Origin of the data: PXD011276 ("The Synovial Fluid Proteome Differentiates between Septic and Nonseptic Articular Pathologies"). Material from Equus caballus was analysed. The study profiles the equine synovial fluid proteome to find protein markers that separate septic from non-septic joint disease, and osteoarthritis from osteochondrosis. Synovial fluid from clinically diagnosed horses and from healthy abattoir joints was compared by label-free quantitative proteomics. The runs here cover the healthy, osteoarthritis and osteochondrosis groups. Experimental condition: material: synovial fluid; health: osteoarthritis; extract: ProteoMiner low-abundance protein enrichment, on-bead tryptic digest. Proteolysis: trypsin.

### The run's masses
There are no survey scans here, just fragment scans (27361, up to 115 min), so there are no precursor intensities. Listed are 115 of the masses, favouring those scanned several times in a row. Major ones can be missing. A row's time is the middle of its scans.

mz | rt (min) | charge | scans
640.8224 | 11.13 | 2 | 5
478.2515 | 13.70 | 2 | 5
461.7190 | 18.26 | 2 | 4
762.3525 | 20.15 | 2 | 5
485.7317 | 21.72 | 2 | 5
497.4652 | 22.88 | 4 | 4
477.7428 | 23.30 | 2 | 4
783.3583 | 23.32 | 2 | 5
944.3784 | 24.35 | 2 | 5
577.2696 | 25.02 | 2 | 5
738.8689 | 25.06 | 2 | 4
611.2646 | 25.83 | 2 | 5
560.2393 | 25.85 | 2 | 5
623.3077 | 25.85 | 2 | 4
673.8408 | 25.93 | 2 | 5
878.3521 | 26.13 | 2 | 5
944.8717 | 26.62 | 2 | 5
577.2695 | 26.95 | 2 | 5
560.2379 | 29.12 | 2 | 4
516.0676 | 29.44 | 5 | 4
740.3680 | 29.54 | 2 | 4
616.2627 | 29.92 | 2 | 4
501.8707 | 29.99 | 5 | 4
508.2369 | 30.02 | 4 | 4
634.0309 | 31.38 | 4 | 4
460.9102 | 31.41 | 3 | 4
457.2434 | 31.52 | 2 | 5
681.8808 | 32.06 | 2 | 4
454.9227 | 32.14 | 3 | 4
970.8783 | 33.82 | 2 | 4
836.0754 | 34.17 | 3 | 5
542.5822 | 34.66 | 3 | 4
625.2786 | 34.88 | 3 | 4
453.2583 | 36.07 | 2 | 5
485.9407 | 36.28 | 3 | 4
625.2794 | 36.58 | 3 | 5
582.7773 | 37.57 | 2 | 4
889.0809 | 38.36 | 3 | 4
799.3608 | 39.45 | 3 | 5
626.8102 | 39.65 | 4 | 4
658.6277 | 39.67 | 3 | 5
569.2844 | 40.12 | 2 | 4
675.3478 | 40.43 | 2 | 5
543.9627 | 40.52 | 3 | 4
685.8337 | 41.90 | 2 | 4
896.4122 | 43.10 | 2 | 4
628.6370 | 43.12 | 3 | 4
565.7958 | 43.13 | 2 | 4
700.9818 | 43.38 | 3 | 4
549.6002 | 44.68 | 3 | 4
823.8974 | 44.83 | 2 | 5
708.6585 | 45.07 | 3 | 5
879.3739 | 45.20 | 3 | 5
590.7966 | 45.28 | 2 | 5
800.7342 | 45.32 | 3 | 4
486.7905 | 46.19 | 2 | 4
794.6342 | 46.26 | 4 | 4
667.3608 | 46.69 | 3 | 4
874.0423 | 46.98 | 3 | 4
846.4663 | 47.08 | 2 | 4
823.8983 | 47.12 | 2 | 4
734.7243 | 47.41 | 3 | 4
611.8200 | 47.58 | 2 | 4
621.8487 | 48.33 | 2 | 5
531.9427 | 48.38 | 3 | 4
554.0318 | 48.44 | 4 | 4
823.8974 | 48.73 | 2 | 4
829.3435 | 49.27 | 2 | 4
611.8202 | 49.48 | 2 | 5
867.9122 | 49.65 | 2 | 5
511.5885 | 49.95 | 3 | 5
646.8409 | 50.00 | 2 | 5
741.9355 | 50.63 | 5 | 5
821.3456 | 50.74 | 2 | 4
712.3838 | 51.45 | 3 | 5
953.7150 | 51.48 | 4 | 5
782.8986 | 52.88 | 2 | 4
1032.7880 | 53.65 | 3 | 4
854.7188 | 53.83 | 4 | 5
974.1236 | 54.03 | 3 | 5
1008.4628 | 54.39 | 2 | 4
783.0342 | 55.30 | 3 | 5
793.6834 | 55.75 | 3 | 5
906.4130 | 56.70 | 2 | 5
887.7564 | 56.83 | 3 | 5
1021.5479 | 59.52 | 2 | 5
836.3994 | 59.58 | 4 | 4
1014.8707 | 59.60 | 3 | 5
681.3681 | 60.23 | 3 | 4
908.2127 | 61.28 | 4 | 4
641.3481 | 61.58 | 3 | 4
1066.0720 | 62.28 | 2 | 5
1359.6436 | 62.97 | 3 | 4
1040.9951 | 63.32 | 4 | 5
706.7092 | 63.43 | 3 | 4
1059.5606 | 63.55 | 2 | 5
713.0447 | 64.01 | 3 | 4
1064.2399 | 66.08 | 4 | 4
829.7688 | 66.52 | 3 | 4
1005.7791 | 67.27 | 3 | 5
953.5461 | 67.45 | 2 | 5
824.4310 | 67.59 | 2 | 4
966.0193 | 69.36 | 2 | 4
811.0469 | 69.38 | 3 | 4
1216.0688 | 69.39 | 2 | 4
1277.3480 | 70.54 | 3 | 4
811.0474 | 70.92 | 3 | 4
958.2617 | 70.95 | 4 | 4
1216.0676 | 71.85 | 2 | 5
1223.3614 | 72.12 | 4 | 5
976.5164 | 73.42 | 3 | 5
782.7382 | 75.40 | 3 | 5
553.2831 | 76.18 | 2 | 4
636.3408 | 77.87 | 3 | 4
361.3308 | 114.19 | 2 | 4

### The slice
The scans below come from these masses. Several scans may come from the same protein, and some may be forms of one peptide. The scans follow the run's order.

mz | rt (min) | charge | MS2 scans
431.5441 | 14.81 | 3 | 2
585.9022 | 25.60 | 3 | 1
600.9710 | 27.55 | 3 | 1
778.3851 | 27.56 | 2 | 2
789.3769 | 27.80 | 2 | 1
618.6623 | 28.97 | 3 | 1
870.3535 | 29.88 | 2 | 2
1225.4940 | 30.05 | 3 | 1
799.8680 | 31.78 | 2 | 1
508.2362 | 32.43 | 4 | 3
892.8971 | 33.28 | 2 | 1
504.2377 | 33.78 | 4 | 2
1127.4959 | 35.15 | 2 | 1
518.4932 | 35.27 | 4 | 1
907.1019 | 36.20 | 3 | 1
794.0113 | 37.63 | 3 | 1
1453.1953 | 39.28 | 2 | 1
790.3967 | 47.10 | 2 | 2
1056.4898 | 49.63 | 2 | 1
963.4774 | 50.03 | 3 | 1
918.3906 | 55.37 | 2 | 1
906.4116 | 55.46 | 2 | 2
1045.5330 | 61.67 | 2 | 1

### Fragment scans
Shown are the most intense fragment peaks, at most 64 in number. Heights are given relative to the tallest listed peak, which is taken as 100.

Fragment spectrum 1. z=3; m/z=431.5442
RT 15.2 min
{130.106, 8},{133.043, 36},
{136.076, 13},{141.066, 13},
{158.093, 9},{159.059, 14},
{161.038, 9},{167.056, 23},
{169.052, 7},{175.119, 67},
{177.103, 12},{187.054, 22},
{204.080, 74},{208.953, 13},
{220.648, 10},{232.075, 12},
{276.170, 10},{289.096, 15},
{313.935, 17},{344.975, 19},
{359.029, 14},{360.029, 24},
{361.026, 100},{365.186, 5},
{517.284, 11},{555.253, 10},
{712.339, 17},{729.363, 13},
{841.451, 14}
Best match: C[Carbamidomethyl]AGFKPDEGRR, 99%
Peaks accounted for: 175.12 is y1, 517.28 is y4, 729.36 is y6, 365.19 is y6(2+), 232.08 is b2, 289.10 is b3, 158.09 is y1-NH3, 712.34 is y6-NH3, 133.04 is a1, 204.08 is a2, 276.17 is internal FK, 555.25 is internal PDEGR

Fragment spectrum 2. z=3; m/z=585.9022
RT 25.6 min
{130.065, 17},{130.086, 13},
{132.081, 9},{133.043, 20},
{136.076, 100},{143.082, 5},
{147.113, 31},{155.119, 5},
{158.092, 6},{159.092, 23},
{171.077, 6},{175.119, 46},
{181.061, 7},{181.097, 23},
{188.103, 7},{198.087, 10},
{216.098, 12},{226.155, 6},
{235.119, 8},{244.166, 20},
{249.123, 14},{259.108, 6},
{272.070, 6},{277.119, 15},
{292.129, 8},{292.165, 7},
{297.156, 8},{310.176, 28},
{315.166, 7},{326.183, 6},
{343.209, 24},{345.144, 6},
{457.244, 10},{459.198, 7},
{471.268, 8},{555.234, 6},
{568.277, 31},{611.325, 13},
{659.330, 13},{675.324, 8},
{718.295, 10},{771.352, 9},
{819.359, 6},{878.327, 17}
Best match: NTVM[Oxidation]EC[Carbamidomethyl]DAC[Carbamidomethyl]GMQPAR, 95%
Peaks accounted for: 175.12 is y1, 343.21 is y3, 471.27 is y4, 659.33 is y6, 819.36 is y7, 216.10 is b2, 315.17 is b3, 158.09 is y1-NH3, 326.18 is y3-NH3, 198.09 is b2-H2O, 297.16 is b3-H2O, 188.10 is a2, 133.04 is C(cam) immonium

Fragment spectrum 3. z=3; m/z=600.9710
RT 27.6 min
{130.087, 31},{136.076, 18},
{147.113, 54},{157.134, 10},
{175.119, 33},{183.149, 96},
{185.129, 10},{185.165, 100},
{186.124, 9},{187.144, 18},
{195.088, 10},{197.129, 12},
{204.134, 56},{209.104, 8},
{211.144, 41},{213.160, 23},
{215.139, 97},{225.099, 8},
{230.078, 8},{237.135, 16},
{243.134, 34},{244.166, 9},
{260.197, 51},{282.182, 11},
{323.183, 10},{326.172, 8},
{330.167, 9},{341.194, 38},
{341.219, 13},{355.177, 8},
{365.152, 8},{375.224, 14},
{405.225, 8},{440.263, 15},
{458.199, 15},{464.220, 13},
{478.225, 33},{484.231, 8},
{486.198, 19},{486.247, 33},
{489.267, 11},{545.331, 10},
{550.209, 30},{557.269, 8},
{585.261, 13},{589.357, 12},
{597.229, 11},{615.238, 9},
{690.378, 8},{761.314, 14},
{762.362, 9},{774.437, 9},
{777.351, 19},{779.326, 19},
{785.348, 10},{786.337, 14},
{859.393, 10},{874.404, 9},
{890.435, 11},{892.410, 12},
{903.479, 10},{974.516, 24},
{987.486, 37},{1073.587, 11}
Best match: IESSSSHVAEGQTLDLK, 99%
Peaks accounted for: 147.11 is y1, 260.20 is y2, 375.22 is y3, 589.36 is y5, 774.44 is y7, 903.48 is y8, 974.52 is y9, 1073.59 is y10, 243.13 is b2, 330.17 is b3, 130.09 is y1-NH3, 215.14 is a2

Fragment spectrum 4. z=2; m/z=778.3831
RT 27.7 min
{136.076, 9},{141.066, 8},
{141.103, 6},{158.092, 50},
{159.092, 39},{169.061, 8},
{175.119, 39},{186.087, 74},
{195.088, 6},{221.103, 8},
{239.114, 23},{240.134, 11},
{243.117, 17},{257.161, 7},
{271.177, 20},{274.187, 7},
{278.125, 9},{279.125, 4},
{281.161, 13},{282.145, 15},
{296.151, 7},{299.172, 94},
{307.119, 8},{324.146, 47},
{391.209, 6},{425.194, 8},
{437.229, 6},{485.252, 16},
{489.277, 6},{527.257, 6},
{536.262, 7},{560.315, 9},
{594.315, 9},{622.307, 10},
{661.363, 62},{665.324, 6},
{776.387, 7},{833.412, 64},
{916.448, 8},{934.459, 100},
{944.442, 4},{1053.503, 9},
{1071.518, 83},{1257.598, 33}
Best match: NALWHTGDTASQVR, 99%
Peaks accounted for: 175.12 is y1, 274.19 is y2, 489.28 is y4, 560.32 is y5, 661.36 is y6, 776.39 is y7, 833.41 is y8, 934.46 is y9, 1071.52 is y10, 536.26 is y10(2+), 1257.60 is y11, 186.09 is b2, 299.17 is b3, 485.25 is b4, 622.31 is b5, 257.16 is y2-NH3, 916.45 is y9-H2O, 1053.50 is y10-H2O, 527.26 is y10-H2O(2+), 169.06 is b2-NH3, 281.16 is b3-H2O, 282.15 is b3-NH3, 158.09 is a2, 271.18 is a3, 594.32 is a5, 221.10 is internal HT-H2O, 239.11 is internal HT, 296.15 is internal WH-CO, 324.15 is internal WH, 425.19 is internal WHT, 437.23 is internal LWH, 159.09 is W immonium

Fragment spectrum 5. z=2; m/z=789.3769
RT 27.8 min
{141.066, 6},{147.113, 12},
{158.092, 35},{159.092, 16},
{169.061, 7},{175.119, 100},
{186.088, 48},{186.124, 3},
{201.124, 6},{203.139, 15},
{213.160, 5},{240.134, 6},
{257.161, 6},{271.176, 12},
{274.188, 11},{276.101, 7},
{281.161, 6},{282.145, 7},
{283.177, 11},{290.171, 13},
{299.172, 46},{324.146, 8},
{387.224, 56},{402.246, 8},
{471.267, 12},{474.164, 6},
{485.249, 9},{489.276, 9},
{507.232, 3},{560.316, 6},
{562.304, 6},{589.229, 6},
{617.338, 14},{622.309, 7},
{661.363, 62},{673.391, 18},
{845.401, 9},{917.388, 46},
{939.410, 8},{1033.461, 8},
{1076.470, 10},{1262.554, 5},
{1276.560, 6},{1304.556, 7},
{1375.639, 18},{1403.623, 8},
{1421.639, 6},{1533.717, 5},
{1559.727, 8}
Relative to scan 4, the neutral mass is about 21.99 Da heavier. Recurring here: scan 4's b3, b4, b5, y1, y2, y4, y5 and y6.
Best match: NALWHTGDTASQVR + a sodium ion in place of a proton (+21.982 Da) (site open), 90%
Peaks accounted for: 175.12 is y1, 274.19 is y2, 402.25 is y3, 489.28 is y4, 560.32 is y5, 661.36 is y6, 186.09 is b2, 299.17 is b3, 485.25 is b4, 622.31 is b5, 917.39 is b8, 1304.56 is b12, 1403.62 is b13, 257.16 is y2-NH3, 471.27 is y4-H2O, 939.41 is y9-NH3, 1076.47 is y10-NH3, 1262.55 is y11-NH3, 1375.64 is y12-NH3, 169.06 is b2-NH3, 281.16 is b3-H2O, 282.15 is b3-NH3, 158.09 is a2, 271.18 is a3, 324.15 is internal WH, 159.09 is W immonium

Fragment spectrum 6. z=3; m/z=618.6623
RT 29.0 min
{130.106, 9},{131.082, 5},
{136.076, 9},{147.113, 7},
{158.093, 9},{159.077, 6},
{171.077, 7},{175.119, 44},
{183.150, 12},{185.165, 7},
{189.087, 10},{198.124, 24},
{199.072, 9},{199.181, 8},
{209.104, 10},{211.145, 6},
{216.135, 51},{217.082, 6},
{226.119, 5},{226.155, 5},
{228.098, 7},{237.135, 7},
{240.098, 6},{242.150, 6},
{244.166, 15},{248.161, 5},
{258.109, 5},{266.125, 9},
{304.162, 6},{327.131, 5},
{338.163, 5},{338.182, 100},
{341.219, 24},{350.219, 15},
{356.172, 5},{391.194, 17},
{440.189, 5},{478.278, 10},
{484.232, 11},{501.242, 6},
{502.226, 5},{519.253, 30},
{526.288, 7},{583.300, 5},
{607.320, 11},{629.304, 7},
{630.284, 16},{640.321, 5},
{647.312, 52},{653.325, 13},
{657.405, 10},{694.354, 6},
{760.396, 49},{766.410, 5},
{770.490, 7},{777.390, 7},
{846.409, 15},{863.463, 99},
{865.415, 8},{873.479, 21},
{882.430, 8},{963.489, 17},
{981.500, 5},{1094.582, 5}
Best match: IVHQESTSVLLQQSER, 99%
Peaks accounted for: 175.12 is y1, 304.16 is y2, 391.19 is y3, 519.25 is y4, 647.31 is y5, 760.40 is y6, 873.48 is y7, 350.22 is b3, 478.28 is b4, 607.32 is b5, 694.35 is b6, 882.43 is b8, 981.50 is b9, 1094.58 is b10, 158.09 is y1-NH3, 501.24 is y4-H2O, 502.23 is y4-NH3, 629.30 is y5-H2O, 630.28 is y5-NH3, 777.39 is b7-H2O, 963.49 is b9-H2O, 185.17 is a2

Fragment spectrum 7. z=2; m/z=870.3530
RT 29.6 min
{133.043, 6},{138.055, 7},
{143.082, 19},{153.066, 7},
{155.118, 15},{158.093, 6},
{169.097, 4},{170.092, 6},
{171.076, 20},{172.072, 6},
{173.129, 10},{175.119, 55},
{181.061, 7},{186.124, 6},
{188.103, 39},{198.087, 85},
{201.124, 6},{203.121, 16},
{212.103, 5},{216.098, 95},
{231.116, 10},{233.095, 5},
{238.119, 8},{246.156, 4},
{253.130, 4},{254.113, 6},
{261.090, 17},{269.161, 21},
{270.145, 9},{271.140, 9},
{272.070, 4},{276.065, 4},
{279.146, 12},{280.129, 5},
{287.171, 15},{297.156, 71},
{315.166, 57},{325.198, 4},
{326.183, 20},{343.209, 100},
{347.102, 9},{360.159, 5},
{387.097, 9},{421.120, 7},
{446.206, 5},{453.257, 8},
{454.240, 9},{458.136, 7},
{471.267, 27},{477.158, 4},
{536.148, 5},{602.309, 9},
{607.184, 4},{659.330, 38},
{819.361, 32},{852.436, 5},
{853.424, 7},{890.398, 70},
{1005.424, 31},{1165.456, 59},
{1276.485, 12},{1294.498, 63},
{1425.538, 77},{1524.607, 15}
Relative to scan 2, this peptide measures about 15.99 Da lighter. The peaks in common include that scan's b2, b3, y1, y3, y4, y6 and y7.
Best match: NTVMEC[Carbamidomethyl]DAC[Carbamidomethyl]GMQPAR, 99%
Peaks accounted for: 175.12 is y1, 246.16 is y2, 343.21 is y3, 471.27 is y4, 602.31 is y5, 659.33 is y6, 819.36 is y7, 890.40 is y8, 1005.42 is y9, 1165.46 is y10, 1294.50 is y11, 1425.54 is y12, 1524.61 is y13, 216.10 is b2, 315.17 is b3, 446.21 is b4, 158.09 is y1-NH3, 325.20 is y3-H2O, 326.18 is y3-NH3, 453.26 is y4-H2O, 454.24 is y4-NH3, 1276.49 is y11-H2O, 198.09 is b2-H2O, 297.16 is b3-H2O, 188.10 is a2, 287.17 is a3, 169.10 is internal PA, 173.13 is internal TV-CO, 201.12 is internal TV, 203.12 is internal VM-CO, 231.12 is internal VM, 233.10 is internal ME-CO, 261.09 is internal ME, 276.07 is internal C[Carbamidomethyl]D, 347.10 is internal C[Carbamidomethyl]DA, 360.16 is internal VME, 421.12 is internal MEC[Carbamidomethyl], 477.16 is internal C[Carbamidomethyl]GMQ, 536.15 is internal MEC[Carbamidomethyl]D, 133.04 is C(cam) immonium

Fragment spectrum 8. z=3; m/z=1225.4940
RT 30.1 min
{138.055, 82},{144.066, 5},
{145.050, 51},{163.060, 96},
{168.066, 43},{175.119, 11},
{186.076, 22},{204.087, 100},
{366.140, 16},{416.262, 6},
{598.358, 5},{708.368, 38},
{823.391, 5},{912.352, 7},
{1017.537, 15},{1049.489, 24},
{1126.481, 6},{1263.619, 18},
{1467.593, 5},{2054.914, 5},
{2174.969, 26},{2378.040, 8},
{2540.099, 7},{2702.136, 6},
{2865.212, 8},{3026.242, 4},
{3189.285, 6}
Best match: YRC[Carbamidomethyl]N[Glycan:HexNAc2Hex8]DTIPEDYEIQR, 90%
Peaks accounted for: 175.12 is y1, 416.26 is y3, 708.37 is y5, 823.39 is y6, 1049.49 is y8, 1263.62 is y10, 138.06 is HexNAc fragment oxonium, 144.07 is HexNAc fragment oxonium, 168.07 is HexNAc-2H2O oxonium, 186.08 is HexNAc-H2O oxonium, 204.09 is HexNAc oxonium, 366.14 is HexHexNAc oxonium, 2174.97 is Y1, 2378.04 is Y2, 2540.10 is Y3, 2702.14 is Y4

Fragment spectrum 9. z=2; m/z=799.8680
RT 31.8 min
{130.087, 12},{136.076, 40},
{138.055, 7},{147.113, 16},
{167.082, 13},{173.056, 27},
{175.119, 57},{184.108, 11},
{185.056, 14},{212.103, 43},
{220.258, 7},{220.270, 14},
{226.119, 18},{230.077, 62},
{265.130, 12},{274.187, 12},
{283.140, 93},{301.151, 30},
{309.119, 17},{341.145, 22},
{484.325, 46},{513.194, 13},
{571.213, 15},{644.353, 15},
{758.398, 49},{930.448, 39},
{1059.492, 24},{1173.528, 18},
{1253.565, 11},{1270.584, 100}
Best match: GDGVPNEGDNC[Carbamidomethyl]PLVR, 99%
Peaks accounted for: 175.12 is y1, 274.19 is y2, 484.33 is y4, 644.35 is y5, 758.40 is y6, 930.45 is y8, 1059.49 is y9, 1173.53 is y10, 1270.58 is y11, 173.06 is b2, 230.08 is b3, 1253.57 is y11-NH3, 184.11 is internal PN-CO, 212.10 is internal PN, 341.15 is internal PNE, 513.19 is internal PNEGD

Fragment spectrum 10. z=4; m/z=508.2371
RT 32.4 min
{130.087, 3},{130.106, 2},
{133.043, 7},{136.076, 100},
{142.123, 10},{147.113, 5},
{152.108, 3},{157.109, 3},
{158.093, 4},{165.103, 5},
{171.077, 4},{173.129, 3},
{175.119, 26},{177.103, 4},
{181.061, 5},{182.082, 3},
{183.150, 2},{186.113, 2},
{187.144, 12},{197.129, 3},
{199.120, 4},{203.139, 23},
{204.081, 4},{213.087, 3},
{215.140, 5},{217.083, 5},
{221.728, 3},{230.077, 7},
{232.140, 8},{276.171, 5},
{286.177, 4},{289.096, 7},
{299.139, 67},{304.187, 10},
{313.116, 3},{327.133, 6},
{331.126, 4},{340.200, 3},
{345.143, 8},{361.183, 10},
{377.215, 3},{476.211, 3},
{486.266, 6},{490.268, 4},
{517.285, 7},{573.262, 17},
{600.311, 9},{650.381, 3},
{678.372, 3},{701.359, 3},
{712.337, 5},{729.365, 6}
Best match: RITDNM[Oxidation]FC[Carbamidomethyl]AGFKPDEGR, 99%
Peaks accounted for: 175.12 is y1, 232.14 is y2, 361.18 is y3, 476.21 is y4, 573.26 is y5, 701.36 is y6, 486.27 is b4, 600.31 is b5, 157.11 is y1-H2O, 158.09 is y1-NH3, 133.04 is C(cam) immonium

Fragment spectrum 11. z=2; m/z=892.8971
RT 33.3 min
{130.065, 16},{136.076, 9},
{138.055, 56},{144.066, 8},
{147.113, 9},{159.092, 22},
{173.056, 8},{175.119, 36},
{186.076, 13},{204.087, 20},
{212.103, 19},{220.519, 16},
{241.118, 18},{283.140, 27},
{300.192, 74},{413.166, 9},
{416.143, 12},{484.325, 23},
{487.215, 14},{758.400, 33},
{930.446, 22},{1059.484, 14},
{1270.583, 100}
Relative to scan 9, this peptide measures about 186.06 Da heavier. Shared peaks include that scan's y1, y4, y6, y8, y9 and y11. Shifted by that mass: scan 9's b3 to 416.14 (b5 here).
Best match: ADGDGVPNEGDNC[Carbamidomethyl]PLVR, 90%
Peaks accounted for: 175.12 is y1, 484.33 is y4, 758.40 is y6, 930.45 is y8, 1059.48 is y9, 1270.58 is y11, 416.14 is b5, 173.06 is internal DG, 212.10 is internal PN

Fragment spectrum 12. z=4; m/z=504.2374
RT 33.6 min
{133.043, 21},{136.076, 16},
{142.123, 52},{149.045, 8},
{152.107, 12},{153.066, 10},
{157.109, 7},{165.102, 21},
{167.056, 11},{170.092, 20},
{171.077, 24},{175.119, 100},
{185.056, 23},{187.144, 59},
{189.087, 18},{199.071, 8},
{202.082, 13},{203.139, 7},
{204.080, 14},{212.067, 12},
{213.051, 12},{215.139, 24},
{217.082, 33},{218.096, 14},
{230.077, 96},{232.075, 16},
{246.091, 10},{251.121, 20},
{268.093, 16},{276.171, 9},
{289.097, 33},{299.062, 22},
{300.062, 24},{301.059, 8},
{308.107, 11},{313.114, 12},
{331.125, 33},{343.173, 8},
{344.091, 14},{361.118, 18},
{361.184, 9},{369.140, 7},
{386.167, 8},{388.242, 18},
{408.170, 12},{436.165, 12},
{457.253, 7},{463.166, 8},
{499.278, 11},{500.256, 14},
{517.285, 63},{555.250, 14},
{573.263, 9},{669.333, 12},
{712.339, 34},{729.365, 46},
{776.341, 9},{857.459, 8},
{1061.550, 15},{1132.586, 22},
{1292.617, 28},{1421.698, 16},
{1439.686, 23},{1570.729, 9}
Against scan 1, the neutral mass is about 721.31 Da heavier. Shared peaks include scan 1's y1, y4 and y6.
Best match: ITDNMFC[Carbamidomethyl]AGFKPDEGRR, 99%
Peaks accounted for: 175.12 is y1, 388.24 is y3, 517.29 is y4, 729.37 is y6, 857.46 is y7, 1061.55 is y9, 1132.59 is y10, 1292.62 is y11, 1439.69 is y12, 1570.73 is y13, 215.14 is b2, 157.11 is y1-H2O, 499.28 is y4-H2O, 500.26 is y4-NH3, 712.34 is y6-NH3, 187.14 is a2, 289.10 is internal C[Carbamidomethyl]AG, 313.11 is internal TDN-H2O, 331.13 is internal TDN, 343.17 is internal EGR, 361.12 is internal DNM, 436.17 is internal FC[Carbamidomethyl]AG, 555.25 is internal PDEGR, 133.04 is C(cam) immonium

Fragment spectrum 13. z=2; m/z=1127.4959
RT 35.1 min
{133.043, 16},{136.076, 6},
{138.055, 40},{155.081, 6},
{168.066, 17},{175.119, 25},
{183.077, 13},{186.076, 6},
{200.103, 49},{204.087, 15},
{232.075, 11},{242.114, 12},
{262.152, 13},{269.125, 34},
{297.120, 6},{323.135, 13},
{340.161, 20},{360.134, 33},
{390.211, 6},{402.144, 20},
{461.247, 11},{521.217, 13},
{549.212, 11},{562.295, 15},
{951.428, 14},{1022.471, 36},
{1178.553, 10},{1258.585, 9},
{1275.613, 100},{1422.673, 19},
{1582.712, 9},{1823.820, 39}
Best match: AQC[Carbamidomethyl]APGSC[Carbamidomethyl]FPGVAC[Carbamidomethyl]TQTASGAR, 99%
Peaks accounted for: 175.12 is y1, 390.21 is y4, 461.25 is y5, 562.30 is y6, 951.43 is y9, 1022.47 is y10, 1178.55 is y12, 1275.61 is y13, 1422.67 is y14, 1582.71 is y15, 1823.82 is y18, 200.10 is b2, 360.13 is b3, 1258.59 is y13-NH3, 183.08 is b2-NH3, 155.08 is internal PG, 232.08 is internal C[Carbamidomethyl]A, 242.11 is internal PGS, 402.14 is internal PGSC[Carbamidomethyl], 549.21 is internal PGSC[Carbamidomethyl]F, 133.04 is C(cam) immonium

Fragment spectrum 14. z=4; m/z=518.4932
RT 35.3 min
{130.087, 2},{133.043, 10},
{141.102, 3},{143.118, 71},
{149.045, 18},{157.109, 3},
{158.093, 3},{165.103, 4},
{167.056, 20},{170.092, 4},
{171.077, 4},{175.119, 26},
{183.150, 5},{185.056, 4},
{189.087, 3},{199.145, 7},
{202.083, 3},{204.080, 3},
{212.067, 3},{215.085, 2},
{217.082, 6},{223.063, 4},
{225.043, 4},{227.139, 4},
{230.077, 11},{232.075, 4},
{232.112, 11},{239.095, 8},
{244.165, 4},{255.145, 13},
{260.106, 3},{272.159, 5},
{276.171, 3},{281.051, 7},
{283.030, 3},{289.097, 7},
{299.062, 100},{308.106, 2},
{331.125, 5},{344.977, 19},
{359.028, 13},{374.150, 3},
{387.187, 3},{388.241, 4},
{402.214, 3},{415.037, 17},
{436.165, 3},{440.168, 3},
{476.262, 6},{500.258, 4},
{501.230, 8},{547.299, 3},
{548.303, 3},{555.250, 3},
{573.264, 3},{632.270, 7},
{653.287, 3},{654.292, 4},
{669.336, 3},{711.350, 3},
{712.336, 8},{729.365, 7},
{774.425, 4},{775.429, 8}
Best match: [Carbamidomethyl]-ITDNMFC[Carbamidomethyl]AGFKPDEGRR, 40%
Peaks accounted for: 175.12 is y1, 388.24 is y3, 130.09 is y3(3+), 729.37 is y6, 272.16 is b2, 387.19 is b3, 501.23 is b4, 632.27 is b5, 157.11 is y1-H2O, 158.09 is y1-NH3, 500.26 is y4-NH3, 711.35 is y6-H2O, 712.34 is y6-NH3, 143.12 is a1, 244.17 is a2, 289.10 is internal C[Carbamidomethyl]AG, 331.13 is internal TDN, 436.17 is internal FC[Carbamidomethyl]AG, 555.25 is internal PDEGR, 133.04 is C(cam) immonium

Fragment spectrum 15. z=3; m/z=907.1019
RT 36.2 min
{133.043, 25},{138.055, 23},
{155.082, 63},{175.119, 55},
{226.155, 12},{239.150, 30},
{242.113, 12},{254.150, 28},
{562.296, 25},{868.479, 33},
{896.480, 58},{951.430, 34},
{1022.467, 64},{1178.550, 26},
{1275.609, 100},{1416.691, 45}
Against scan 13, this peptide measures about 465.31 Da heavier. The peaks in common include that scan's y1, y6, y9, y10, y12 and y13.
Best match: VRPLAQC[Carbamidomethyl]APGSC[Carbamidomethyl]FPGVAC[Carbamidomethyl]TQTASGAR, 90%
Peaks accounted for: 175.12 is y1, 562.30 is y6, 951.43 is y9, 1022.47 is y10, 1178.55 is y12, 1275.61 is y13, 896.48 is b8, 239.15 is b2-NH3, 868.48 is a8, 155.08 is internal PG, 242.11 is internal PGS, 254.15 is internal PGV, 133.04 is C(cam) immonium

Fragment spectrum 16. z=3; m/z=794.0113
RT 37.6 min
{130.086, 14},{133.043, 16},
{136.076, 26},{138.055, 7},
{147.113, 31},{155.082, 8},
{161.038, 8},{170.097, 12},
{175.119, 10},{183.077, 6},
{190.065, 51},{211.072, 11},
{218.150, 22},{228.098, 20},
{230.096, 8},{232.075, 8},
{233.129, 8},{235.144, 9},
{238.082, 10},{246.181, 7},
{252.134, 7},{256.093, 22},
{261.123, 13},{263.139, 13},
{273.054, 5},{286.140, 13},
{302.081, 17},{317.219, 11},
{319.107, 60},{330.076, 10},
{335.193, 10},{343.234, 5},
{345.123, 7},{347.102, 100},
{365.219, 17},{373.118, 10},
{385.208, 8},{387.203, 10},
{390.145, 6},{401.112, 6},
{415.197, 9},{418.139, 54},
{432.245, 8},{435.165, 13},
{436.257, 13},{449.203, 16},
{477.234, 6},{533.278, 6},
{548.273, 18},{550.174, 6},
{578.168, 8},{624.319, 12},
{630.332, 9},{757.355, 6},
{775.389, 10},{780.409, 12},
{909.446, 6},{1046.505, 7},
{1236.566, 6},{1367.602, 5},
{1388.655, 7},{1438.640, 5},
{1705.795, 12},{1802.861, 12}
Best match: [Carbamidomethyl]-C[Carbamidomethyl]EAC[Carbamidomethyl]PPGYSGPTHEGVGMAFAK, 80%; else C[Carbamidomethyl]E[Carbamidomethyl]AC[Carbamidomethyl]PPGYSGPTHEGVGMAFAK, 10%
Peaks accounted for under the best match: 147.11 is y1, 218.15 is y2, 365.22 is y3, 436.26 is y4, 624.32 is y6, 780.41 is y8, 909.45 is y9, 1046.51 is y10, 1388.66 is y14, 1705.80 is y17, 1802.86 is y18, 347.10 is b2, 418.14 is b3, 578.17 is b4, 130.09 is y1-NH3, 190.07 is a1, 319.11 is a2, 390.15 is a3, 550.17 is a4, 155.08 is internal PG, 232.08 is internal AC[Carbamidomethyl], 252.13 is internal PPG, 286.14 is internal EGV, 415.20 is internal PPGY, 133.04 is C(cam) immonium, 136.08 is Y immonium

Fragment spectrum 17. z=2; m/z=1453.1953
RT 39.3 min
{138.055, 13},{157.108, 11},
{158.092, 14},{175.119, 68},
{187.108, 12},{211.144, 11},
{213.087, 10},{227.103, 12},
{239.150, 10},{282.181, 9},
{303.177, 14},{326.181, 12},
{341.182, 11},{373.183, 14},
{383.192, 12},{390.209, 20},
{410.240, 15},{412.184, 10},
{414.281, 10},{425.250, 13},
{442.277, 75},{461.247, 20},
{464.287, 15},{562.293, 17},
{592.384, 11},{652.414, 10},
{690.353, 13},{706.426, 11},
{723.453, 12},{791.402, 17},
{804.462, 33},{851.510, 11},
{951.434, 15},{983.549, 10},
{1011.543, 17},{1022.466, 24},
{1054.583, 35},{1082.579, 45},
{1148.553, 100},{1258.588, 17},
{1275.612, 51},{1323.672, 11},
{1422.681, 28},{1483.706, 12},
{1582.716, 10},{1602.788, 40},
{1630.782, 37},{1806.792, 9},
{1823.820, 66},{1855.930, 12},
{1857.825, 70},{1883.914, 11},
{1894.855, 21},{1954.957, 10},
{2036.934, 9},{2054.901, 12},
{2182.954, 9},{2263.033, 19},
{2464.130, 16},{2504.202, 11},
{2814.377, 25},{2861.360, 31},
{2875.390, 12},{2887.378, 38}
Compared with scan 15, this peptide measures about 186.09 Da heavier. The peaks in common include scan 15's y1, y6, y9, y10 and y13. Moved by the same mass: that scan's b8 to 1082.58 (b10 here).
Best match: VSVRPLAQC[Carbamidomethyl]APGSC[Carbamidomethyl]FPGVAC[Carbamidomethyl]TQTASGAR, 99%
Peaks accounted for: 175.12 is y1, 303.18 is y3, 390.21 is y4, 461.25 is y5, 562.29 is y6, 690.35 is y7, 791.40 is y8, 951.43 is y9, 1022.47 is y10, 1275.61 is y13, 1422.68 is y14, 1582.72 is y15, 1823.82 is y18, 1894.86 is y19, 2054.90 is y20, 2182.95 is y21, 2464.13 is y24, 187.11 is b2, 442.28 is b4, 652.41 is b6, 723.45 is b7, 851.51 is b8, 1011.54 is b9, 1082.58 is b10, 1323.67 is b13, 1483.71 is b14, 1630.78 is b15, 1883.91 is b18, 1954.96 is b19, 1258.59 is b24(2+), 157.11 is y1-H2O, 158.09 is y1-NH3, 373.18 is y4-NH3, 1806.79 is y18-NH3, 425.25 is b4-NH3, 706.43 is b7-NH3, 414.28 is a4, 983.55 is a9, 1054.58 is a10, 1602.79 is a15, 1855.93 is a18, 211.14 is internal PL, 282.18 is internal PLA, 410.24 is internal PLAQ

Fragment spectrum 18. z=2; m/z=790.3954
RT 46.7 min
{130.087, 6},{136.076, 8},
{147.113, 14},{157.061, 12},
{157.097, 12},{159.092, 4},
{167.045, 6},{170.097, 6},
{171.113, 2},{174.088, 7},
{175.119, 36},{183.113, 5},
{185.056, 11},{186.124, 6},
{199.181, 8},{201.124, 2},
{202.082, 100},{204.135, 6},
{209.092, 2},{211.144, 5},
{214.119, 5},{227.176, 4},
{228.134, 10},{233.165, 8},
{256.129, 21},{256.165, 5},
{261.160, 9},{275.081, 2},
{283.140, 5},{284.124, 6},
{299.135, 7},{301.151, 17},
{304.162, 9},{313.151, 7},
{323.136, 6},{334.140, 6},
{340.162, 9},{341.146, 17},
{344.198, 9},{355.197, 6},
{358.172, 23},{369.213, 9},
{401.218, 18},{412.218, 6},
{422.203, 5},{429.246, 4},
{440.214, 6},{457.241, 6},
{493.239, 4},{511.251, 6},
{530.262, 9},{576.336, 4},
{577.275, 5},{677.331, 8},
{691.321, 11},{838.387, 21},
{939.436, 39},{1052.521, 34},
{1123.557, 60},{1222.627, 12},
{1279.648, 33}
Best match: SNVGVALTFNC[Carbamidomethyl]IER, 90%
Peaks accounted for: 175.12 is y1, 304.16 is y2, 577.28 is y4, 691.32 is y5, 838.39 is y6, 939.44 is y7, 1052.52 is y8, 1123.56 is y9, 1222.63 is y10, 1279.65 is y11, 202.08 is b2, 301.15 is b3, 358.17 is b4, 457.24 is b5, 185.06 is b2-NH3, 283.14 is b3-H2O, 284.12 is b3-NH3, 340.16 is b4-H2O, 341.15 is b4-NH3, 440.21 is b5-NH3, 511.25 is b6-NH3, 174.09 is a2, 429.25 is a5, 157.10 is internal VG, 171.11 is internal VA, 186.12 is internal NV-CO, 214.12 is internal NV, 228.13 is internal GVA, 256.17 is internal VGV, 275.08 is internal NC[Carbamidomethyl]

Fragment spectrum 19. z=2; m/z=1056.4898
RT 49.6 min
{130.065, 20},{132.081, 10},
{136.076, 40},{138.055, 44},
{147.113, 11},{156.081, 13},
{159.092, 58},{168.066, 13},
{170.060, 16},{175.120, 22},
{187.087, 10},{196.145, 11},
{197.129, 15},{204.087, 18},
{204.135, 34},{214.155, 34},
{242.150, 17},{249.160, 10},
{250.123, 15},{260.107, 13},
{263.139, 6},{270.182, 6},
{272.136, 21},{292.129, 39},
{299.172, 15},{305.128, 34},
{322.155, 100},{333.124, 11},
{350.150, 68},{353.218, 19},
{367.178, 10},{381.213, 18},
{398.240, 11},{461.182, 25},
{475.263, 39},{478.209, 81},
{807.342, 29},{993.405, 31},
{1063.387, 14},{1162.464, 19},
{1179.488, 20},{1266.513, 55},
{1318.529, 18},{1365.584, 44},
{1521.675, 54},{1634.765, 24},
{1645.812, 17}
Best match: WYQIGVVSWGEGC[Carbamidomethyl]DRN[Deamidated]GK, 98%
Peaks accounted for: 147.11 is y1, 204.14 is y2, 475.26 is y4, 807.34 is y7, 993.41 is y9, 1179.49 is y10, 1266.51 is y11, 1365.58 is y12, 1521.68 is y14, 1634.77 is y15, 350.15 is b2, 478.21 is b3, 1162.46 is y10-NH3, 461.18 is b3-NH3, 322.16 is a2, 214.16 is internal QI-CO, 242.15 is internal QI, 270.18 is internal IGV, 272.14 is internal DR, 292.13 is internal YQ, 299.17 is internal QIG, 398.24 is internal QIGV, 136.08 is Y immonium, 159.09 is W immonium

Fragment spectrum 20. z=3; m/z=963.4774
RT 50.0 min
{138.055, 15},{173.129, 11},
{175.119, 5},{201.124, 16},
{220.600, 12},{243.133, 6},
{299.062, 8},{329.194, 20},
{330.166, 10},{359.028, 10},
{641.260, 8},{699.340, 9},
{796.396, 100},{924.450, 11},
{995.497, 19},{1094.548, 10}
Best match: ATFSSM[Oxidation]PQAASISAVSLEVAQPGPSEGPR, 90%
Peaks accounted for: 175.12 is y1, 329.19 is y3, 699.34 is y7, 796.40 is y8, 924.45 is y9, 995.50 is y10, 1094.55 is y11, 641.26 is b6, 173.13 is internal SI-CO, 201.12 is internal SI, 243.13 is internal LE, 330.17 is internal SLE

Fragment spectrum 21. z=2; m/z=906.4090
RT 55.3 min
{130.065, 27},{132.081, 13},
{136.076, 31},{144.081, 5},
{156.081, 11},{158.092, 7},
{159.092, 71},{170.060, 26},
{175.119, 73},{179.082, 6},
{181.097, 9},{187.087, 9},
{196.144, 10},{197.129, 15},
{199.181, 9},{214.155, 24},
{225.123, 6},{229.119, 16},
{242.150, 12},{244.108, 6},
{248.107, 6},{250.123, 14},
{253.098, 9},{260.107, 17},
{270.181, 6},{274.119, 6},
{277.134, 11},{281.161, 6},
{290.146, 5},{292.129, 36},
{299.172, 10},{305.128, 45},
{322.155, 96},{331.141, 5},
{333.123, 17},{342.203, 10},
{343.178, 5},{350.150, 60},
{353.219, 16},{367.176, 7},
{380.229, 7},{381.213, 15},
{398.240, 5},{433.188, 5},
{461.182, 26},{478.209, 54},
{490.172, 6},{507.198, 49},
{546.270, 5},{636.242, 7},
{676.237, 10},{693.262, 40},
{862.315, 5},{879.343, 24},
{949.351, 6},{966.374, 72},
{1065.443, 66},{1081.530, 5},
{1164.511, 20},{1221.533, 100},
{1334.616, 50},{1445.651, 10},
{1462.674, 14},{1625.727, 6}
Relative to scan 19, the neutral mass is about 300.16 Da lighter. The peaks in common include that scan's b2 and b3. Moved by the same mass: scan 19's y10 to 879.34 (y7 here), y12 to 1065.44 (y9 here), y14 to 1221.53 (y11 here), y15 to 1334.62 (y12 here).
Best match: WYQIGVVSWGEGC[Carbamidomethyl]DR, 99%
Peaks accounted for: 175.12 is y1, 290.15 is y2, 507.20 is y4, 636.24 is y5, 693.26 is y6, 879.34 is y7, 966.37 is y8, 1065.44 is y9, 1164.51 is y10, 1221.53 is y11, 1334.62 is y12, 1462.67 is y13, 1625.73 is y14, 350.15 is b2, 478.21 is b3, 158.09 is y1-NH3, 490.17 is y4-NH3, 676.24 is y6-NH3, 862.32 is y7-NH3, 949.35 is y8-NH3, 1445.65 is y13-NH3, 461.18 is b3-NH3, 322.16 is a2, 214.16 is internal QI-CO, 242.15 is internal QI, 244.11 is internal WG, 270.18 is internal IGV, 274.12 is internal SW, 292.13 is internal YQ, 299.17 is internal QIG, 331.14 is internal SWG, 398.24 is internal QIGV, 136.08 is Y immonium, 159.09 is W immonium

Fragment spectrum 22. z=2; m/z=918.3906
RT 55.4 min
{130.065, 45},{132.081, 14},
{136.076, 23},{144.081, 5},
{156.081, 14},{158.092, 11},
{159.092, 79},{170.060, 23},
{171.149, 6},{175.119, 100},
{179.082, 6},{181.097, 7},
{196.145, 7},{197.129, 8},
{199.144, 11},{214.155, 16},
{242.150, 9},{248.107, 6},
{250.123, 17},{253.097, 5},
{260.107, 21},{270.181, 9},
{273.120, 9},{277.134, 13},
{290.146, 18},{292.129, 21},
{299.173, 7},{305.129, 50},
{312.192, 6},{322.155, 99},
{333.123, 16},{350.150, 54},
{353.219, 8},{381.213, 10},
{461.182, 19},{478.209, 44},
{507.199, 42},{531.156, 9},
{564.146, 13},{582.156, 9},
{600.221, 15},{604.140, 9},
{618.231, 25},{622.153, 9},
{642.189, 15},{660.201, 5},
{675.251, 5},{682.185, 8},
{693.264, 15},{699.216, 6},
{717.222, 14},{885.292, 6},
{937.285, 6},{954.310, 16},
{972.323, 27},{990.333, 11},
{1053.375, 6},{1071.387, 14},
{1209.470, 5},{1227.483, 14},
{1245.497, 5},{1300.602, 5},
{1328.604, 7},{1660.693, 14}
Against scan 21, the neutral mass is about 23.96 Da heavier. Recurring here: scan 21's b2, b3, y1, y2 and y4. Moved by the same mass: that scan's y5 to 660.20, y6 to 717.22, y8 to 990.33, y11 to 1245.50.
Best match: WYQIGVVSWGEGC[Carbamidomethyl]DR with an aluminium ion in place of three protons (+23.958 Da); the site is not settled, 90%
Peaks accounted for: 175.12 is y1, 290.15 is y2, 507.20 is y4, 660.20 is y5, 717.22 is y6, 990.33 is y8, 1245.50 is y11, 350.15 is b2, 478.21 is b3, 158.09 is y1-NH3, 273.12 is y2-NH3, 642.19 is y5-H2O, 699.22 is y6-H2O, 885.29 is y7-H2O, 972.32 is y8-H2O, 1071.39 is y9-H2O, 1227.48 is y11-H2O, 461.18 is b3-NH3, 322.16 is a2, 171.15 is internal VV-CO, 199.14 is internal VV, 214.16 is internal QI-CO, 242.15 is internal QI, 270.18 is internal IGV, 292.13 is internal YQ, 299.17 is internal QIG, 136.08 is Y immonium, 159.09 is W immonium

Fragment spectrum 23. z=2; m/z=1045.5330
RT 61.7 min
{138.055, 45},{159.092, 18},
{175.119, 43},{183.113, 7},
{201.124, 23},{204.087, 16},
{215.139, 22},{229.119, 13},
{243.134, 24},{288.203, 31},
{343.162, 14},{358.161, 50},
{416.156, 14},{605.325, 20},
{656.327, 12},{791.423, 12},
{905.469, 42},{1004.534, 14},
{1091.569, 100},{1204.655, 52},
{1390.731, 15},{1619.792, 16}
Best match: LEDIDNWISVNSVTSEIR, 90%
Peaks accounted for: 175.12 is y1, 288.20 is y2, 605.33 is y5, 791.42 is y7, 905.47 is y8, 1004.53 is y9, 1091.57 is y10, 1204.66 is y11, 1390.73 is y12, 1619.79 is y14, 243.13 is b2, 358.16 is b3, 215.14 is a2, 183.11 is internal IS-H2O, 201.12 is internal IS, 229.12 is internal DI, 343.16 is internal IDN, 416.16 is internal DNW, 159.09 is W immonium

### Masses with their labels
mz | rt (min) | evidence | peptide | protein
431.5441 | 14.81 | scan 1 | C[Carbamidomethyl]AGFKPDEGRR | Prothrombin (F7BFJ1)
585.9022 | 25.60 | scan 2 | NTVM[Oxidation]EC[Carbamidomethyl]DAC[Carbamidomethyl]GMQPAR | COMP
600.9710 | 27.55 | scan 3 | IESSSSHVAEGQTLDLK | HSPG2
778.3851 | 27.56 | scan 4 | NALWHTGDTASQVR | COMP
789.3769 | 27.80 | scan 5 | NALWHTGDTASQVR with a sodium ion in place of a proton (+21.982 Da) (unlocalised) | COMP
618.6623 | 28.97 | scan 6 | IVHQESTSVLLQQSER | DSG2
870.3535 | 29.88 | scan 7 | NTVMEC[Carbamidomethyl]DAC[Carbamidomethyl]GMQPAR | COMP
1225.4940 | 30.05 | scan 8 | YRC[Carbamidomethyl]N[Glycan:HexNAc2Hex8]DTIPEDYEIQR | COMP
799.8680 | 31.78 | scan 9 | GDGVPNEGDNC[Carbamidomethyl]PLVR | COMP
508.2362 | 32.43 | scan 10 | RITDNM[Oxidation]FC[Carbamidomethyl]AGFKPDEGR | Prothrombin (F7BFJ1)
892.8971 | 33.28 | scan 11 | ADGDGVPNEGDNC[Carbamidomethyl]PLVR | COMP
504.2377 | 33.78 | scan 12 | ITDNMFC[Carbamidomethyl]AGFKPDEGRR | Prothrombin (F7BFJ1)
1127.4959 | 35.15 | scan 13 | AQC[Carbamidomethyl]APGSC[Carbamidomethyl]FPGVAC[Carbamidomethyl]TQTASGAR | COMP
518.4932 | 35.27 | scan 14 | [Carbamidomethyl]-ITDNMFC[Carbamidomethyl]AGFKPDEGRR (only a guess) | Prothrombin (F7BFJ1), if the peptide is right
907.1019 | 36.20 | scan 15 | VRPLAQC[Carbamidomethyl]APGSC[Carbamidomethyl]FPGVAC[Carbamidomethyl]TQTASGAR | COMP
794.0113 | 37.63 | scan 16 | [Carbamidomethyl]-C[Carbamidomethyl]EAC[Carbamidomethyl]PPGYSGPTHEGVGMAFAK (site uncertain) | COMP
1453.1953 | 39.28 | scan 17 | VSVRPLAQC[Carbamidomethyl]APGSC[Carbamidomethyl]FPGVAC[Carbamidomethyl]TQTASGAR | COMP
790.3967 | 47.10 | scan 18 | SNVGVALTFNC[Carbamidomethyl]IER | CILP
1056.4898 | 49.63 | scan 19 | WYQIGVVSWGEGC[Carbamidomethyl]DRN[Deamidated]GK | Prothrombin (F7BFJ1)
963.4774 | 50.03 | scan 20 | ATFSSM[Oxidation]PQAASISAVSLEVAQPGPSEGPR | HSPG2
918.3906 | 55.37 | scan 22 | WYQIGVVSWGEGC[Carbamidomethyl]DR with an aluminium ion in place of three protons (+23.958 Da) (unlocalised) | Prothrombin (F7BFJ1)
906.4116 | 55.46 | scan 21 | WYQIGVVSWGEGC[Carbamidomethyl]DR | Prothrombin (F7BFJ1)
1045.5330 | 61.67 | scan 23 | LEDIDNWISVNSVTSEIR | DSG2

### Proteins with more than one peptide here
- Scans 1, 10, 12, 19, 21 and 22: 5 peptides of Prothrombin (F2, F7BFJ1). These scans cover residues 543-560 and 582-599 of its 622 residues. Scan 14 may belong here too.
- Scans 2, 4, 5, 7, 8, 9, 11, 13, 15, 16 and 17: 9 peptides of Cartilage oligomeric matrix protein (COMP, F6U3D3). These scans cover residues 69-83, 87-114, 155-176, 320-336, 656-669 and 743-757 of its 761 residues.
- Scans 3 and 20: 2 peptides of Basement membrane-specific heparan sulfate proteoglycan core protein (HSPG2, F7DMY7). These scans cover residues 1517-1545 and 2184-2200 of its 4425 residues.
- Scans 6 and 23: 2 peptides of Desmoglein 2 (DSG2, A0A3Q2ICB7). These scans cover residues 494-511 and 609-624 of its 1172 residues.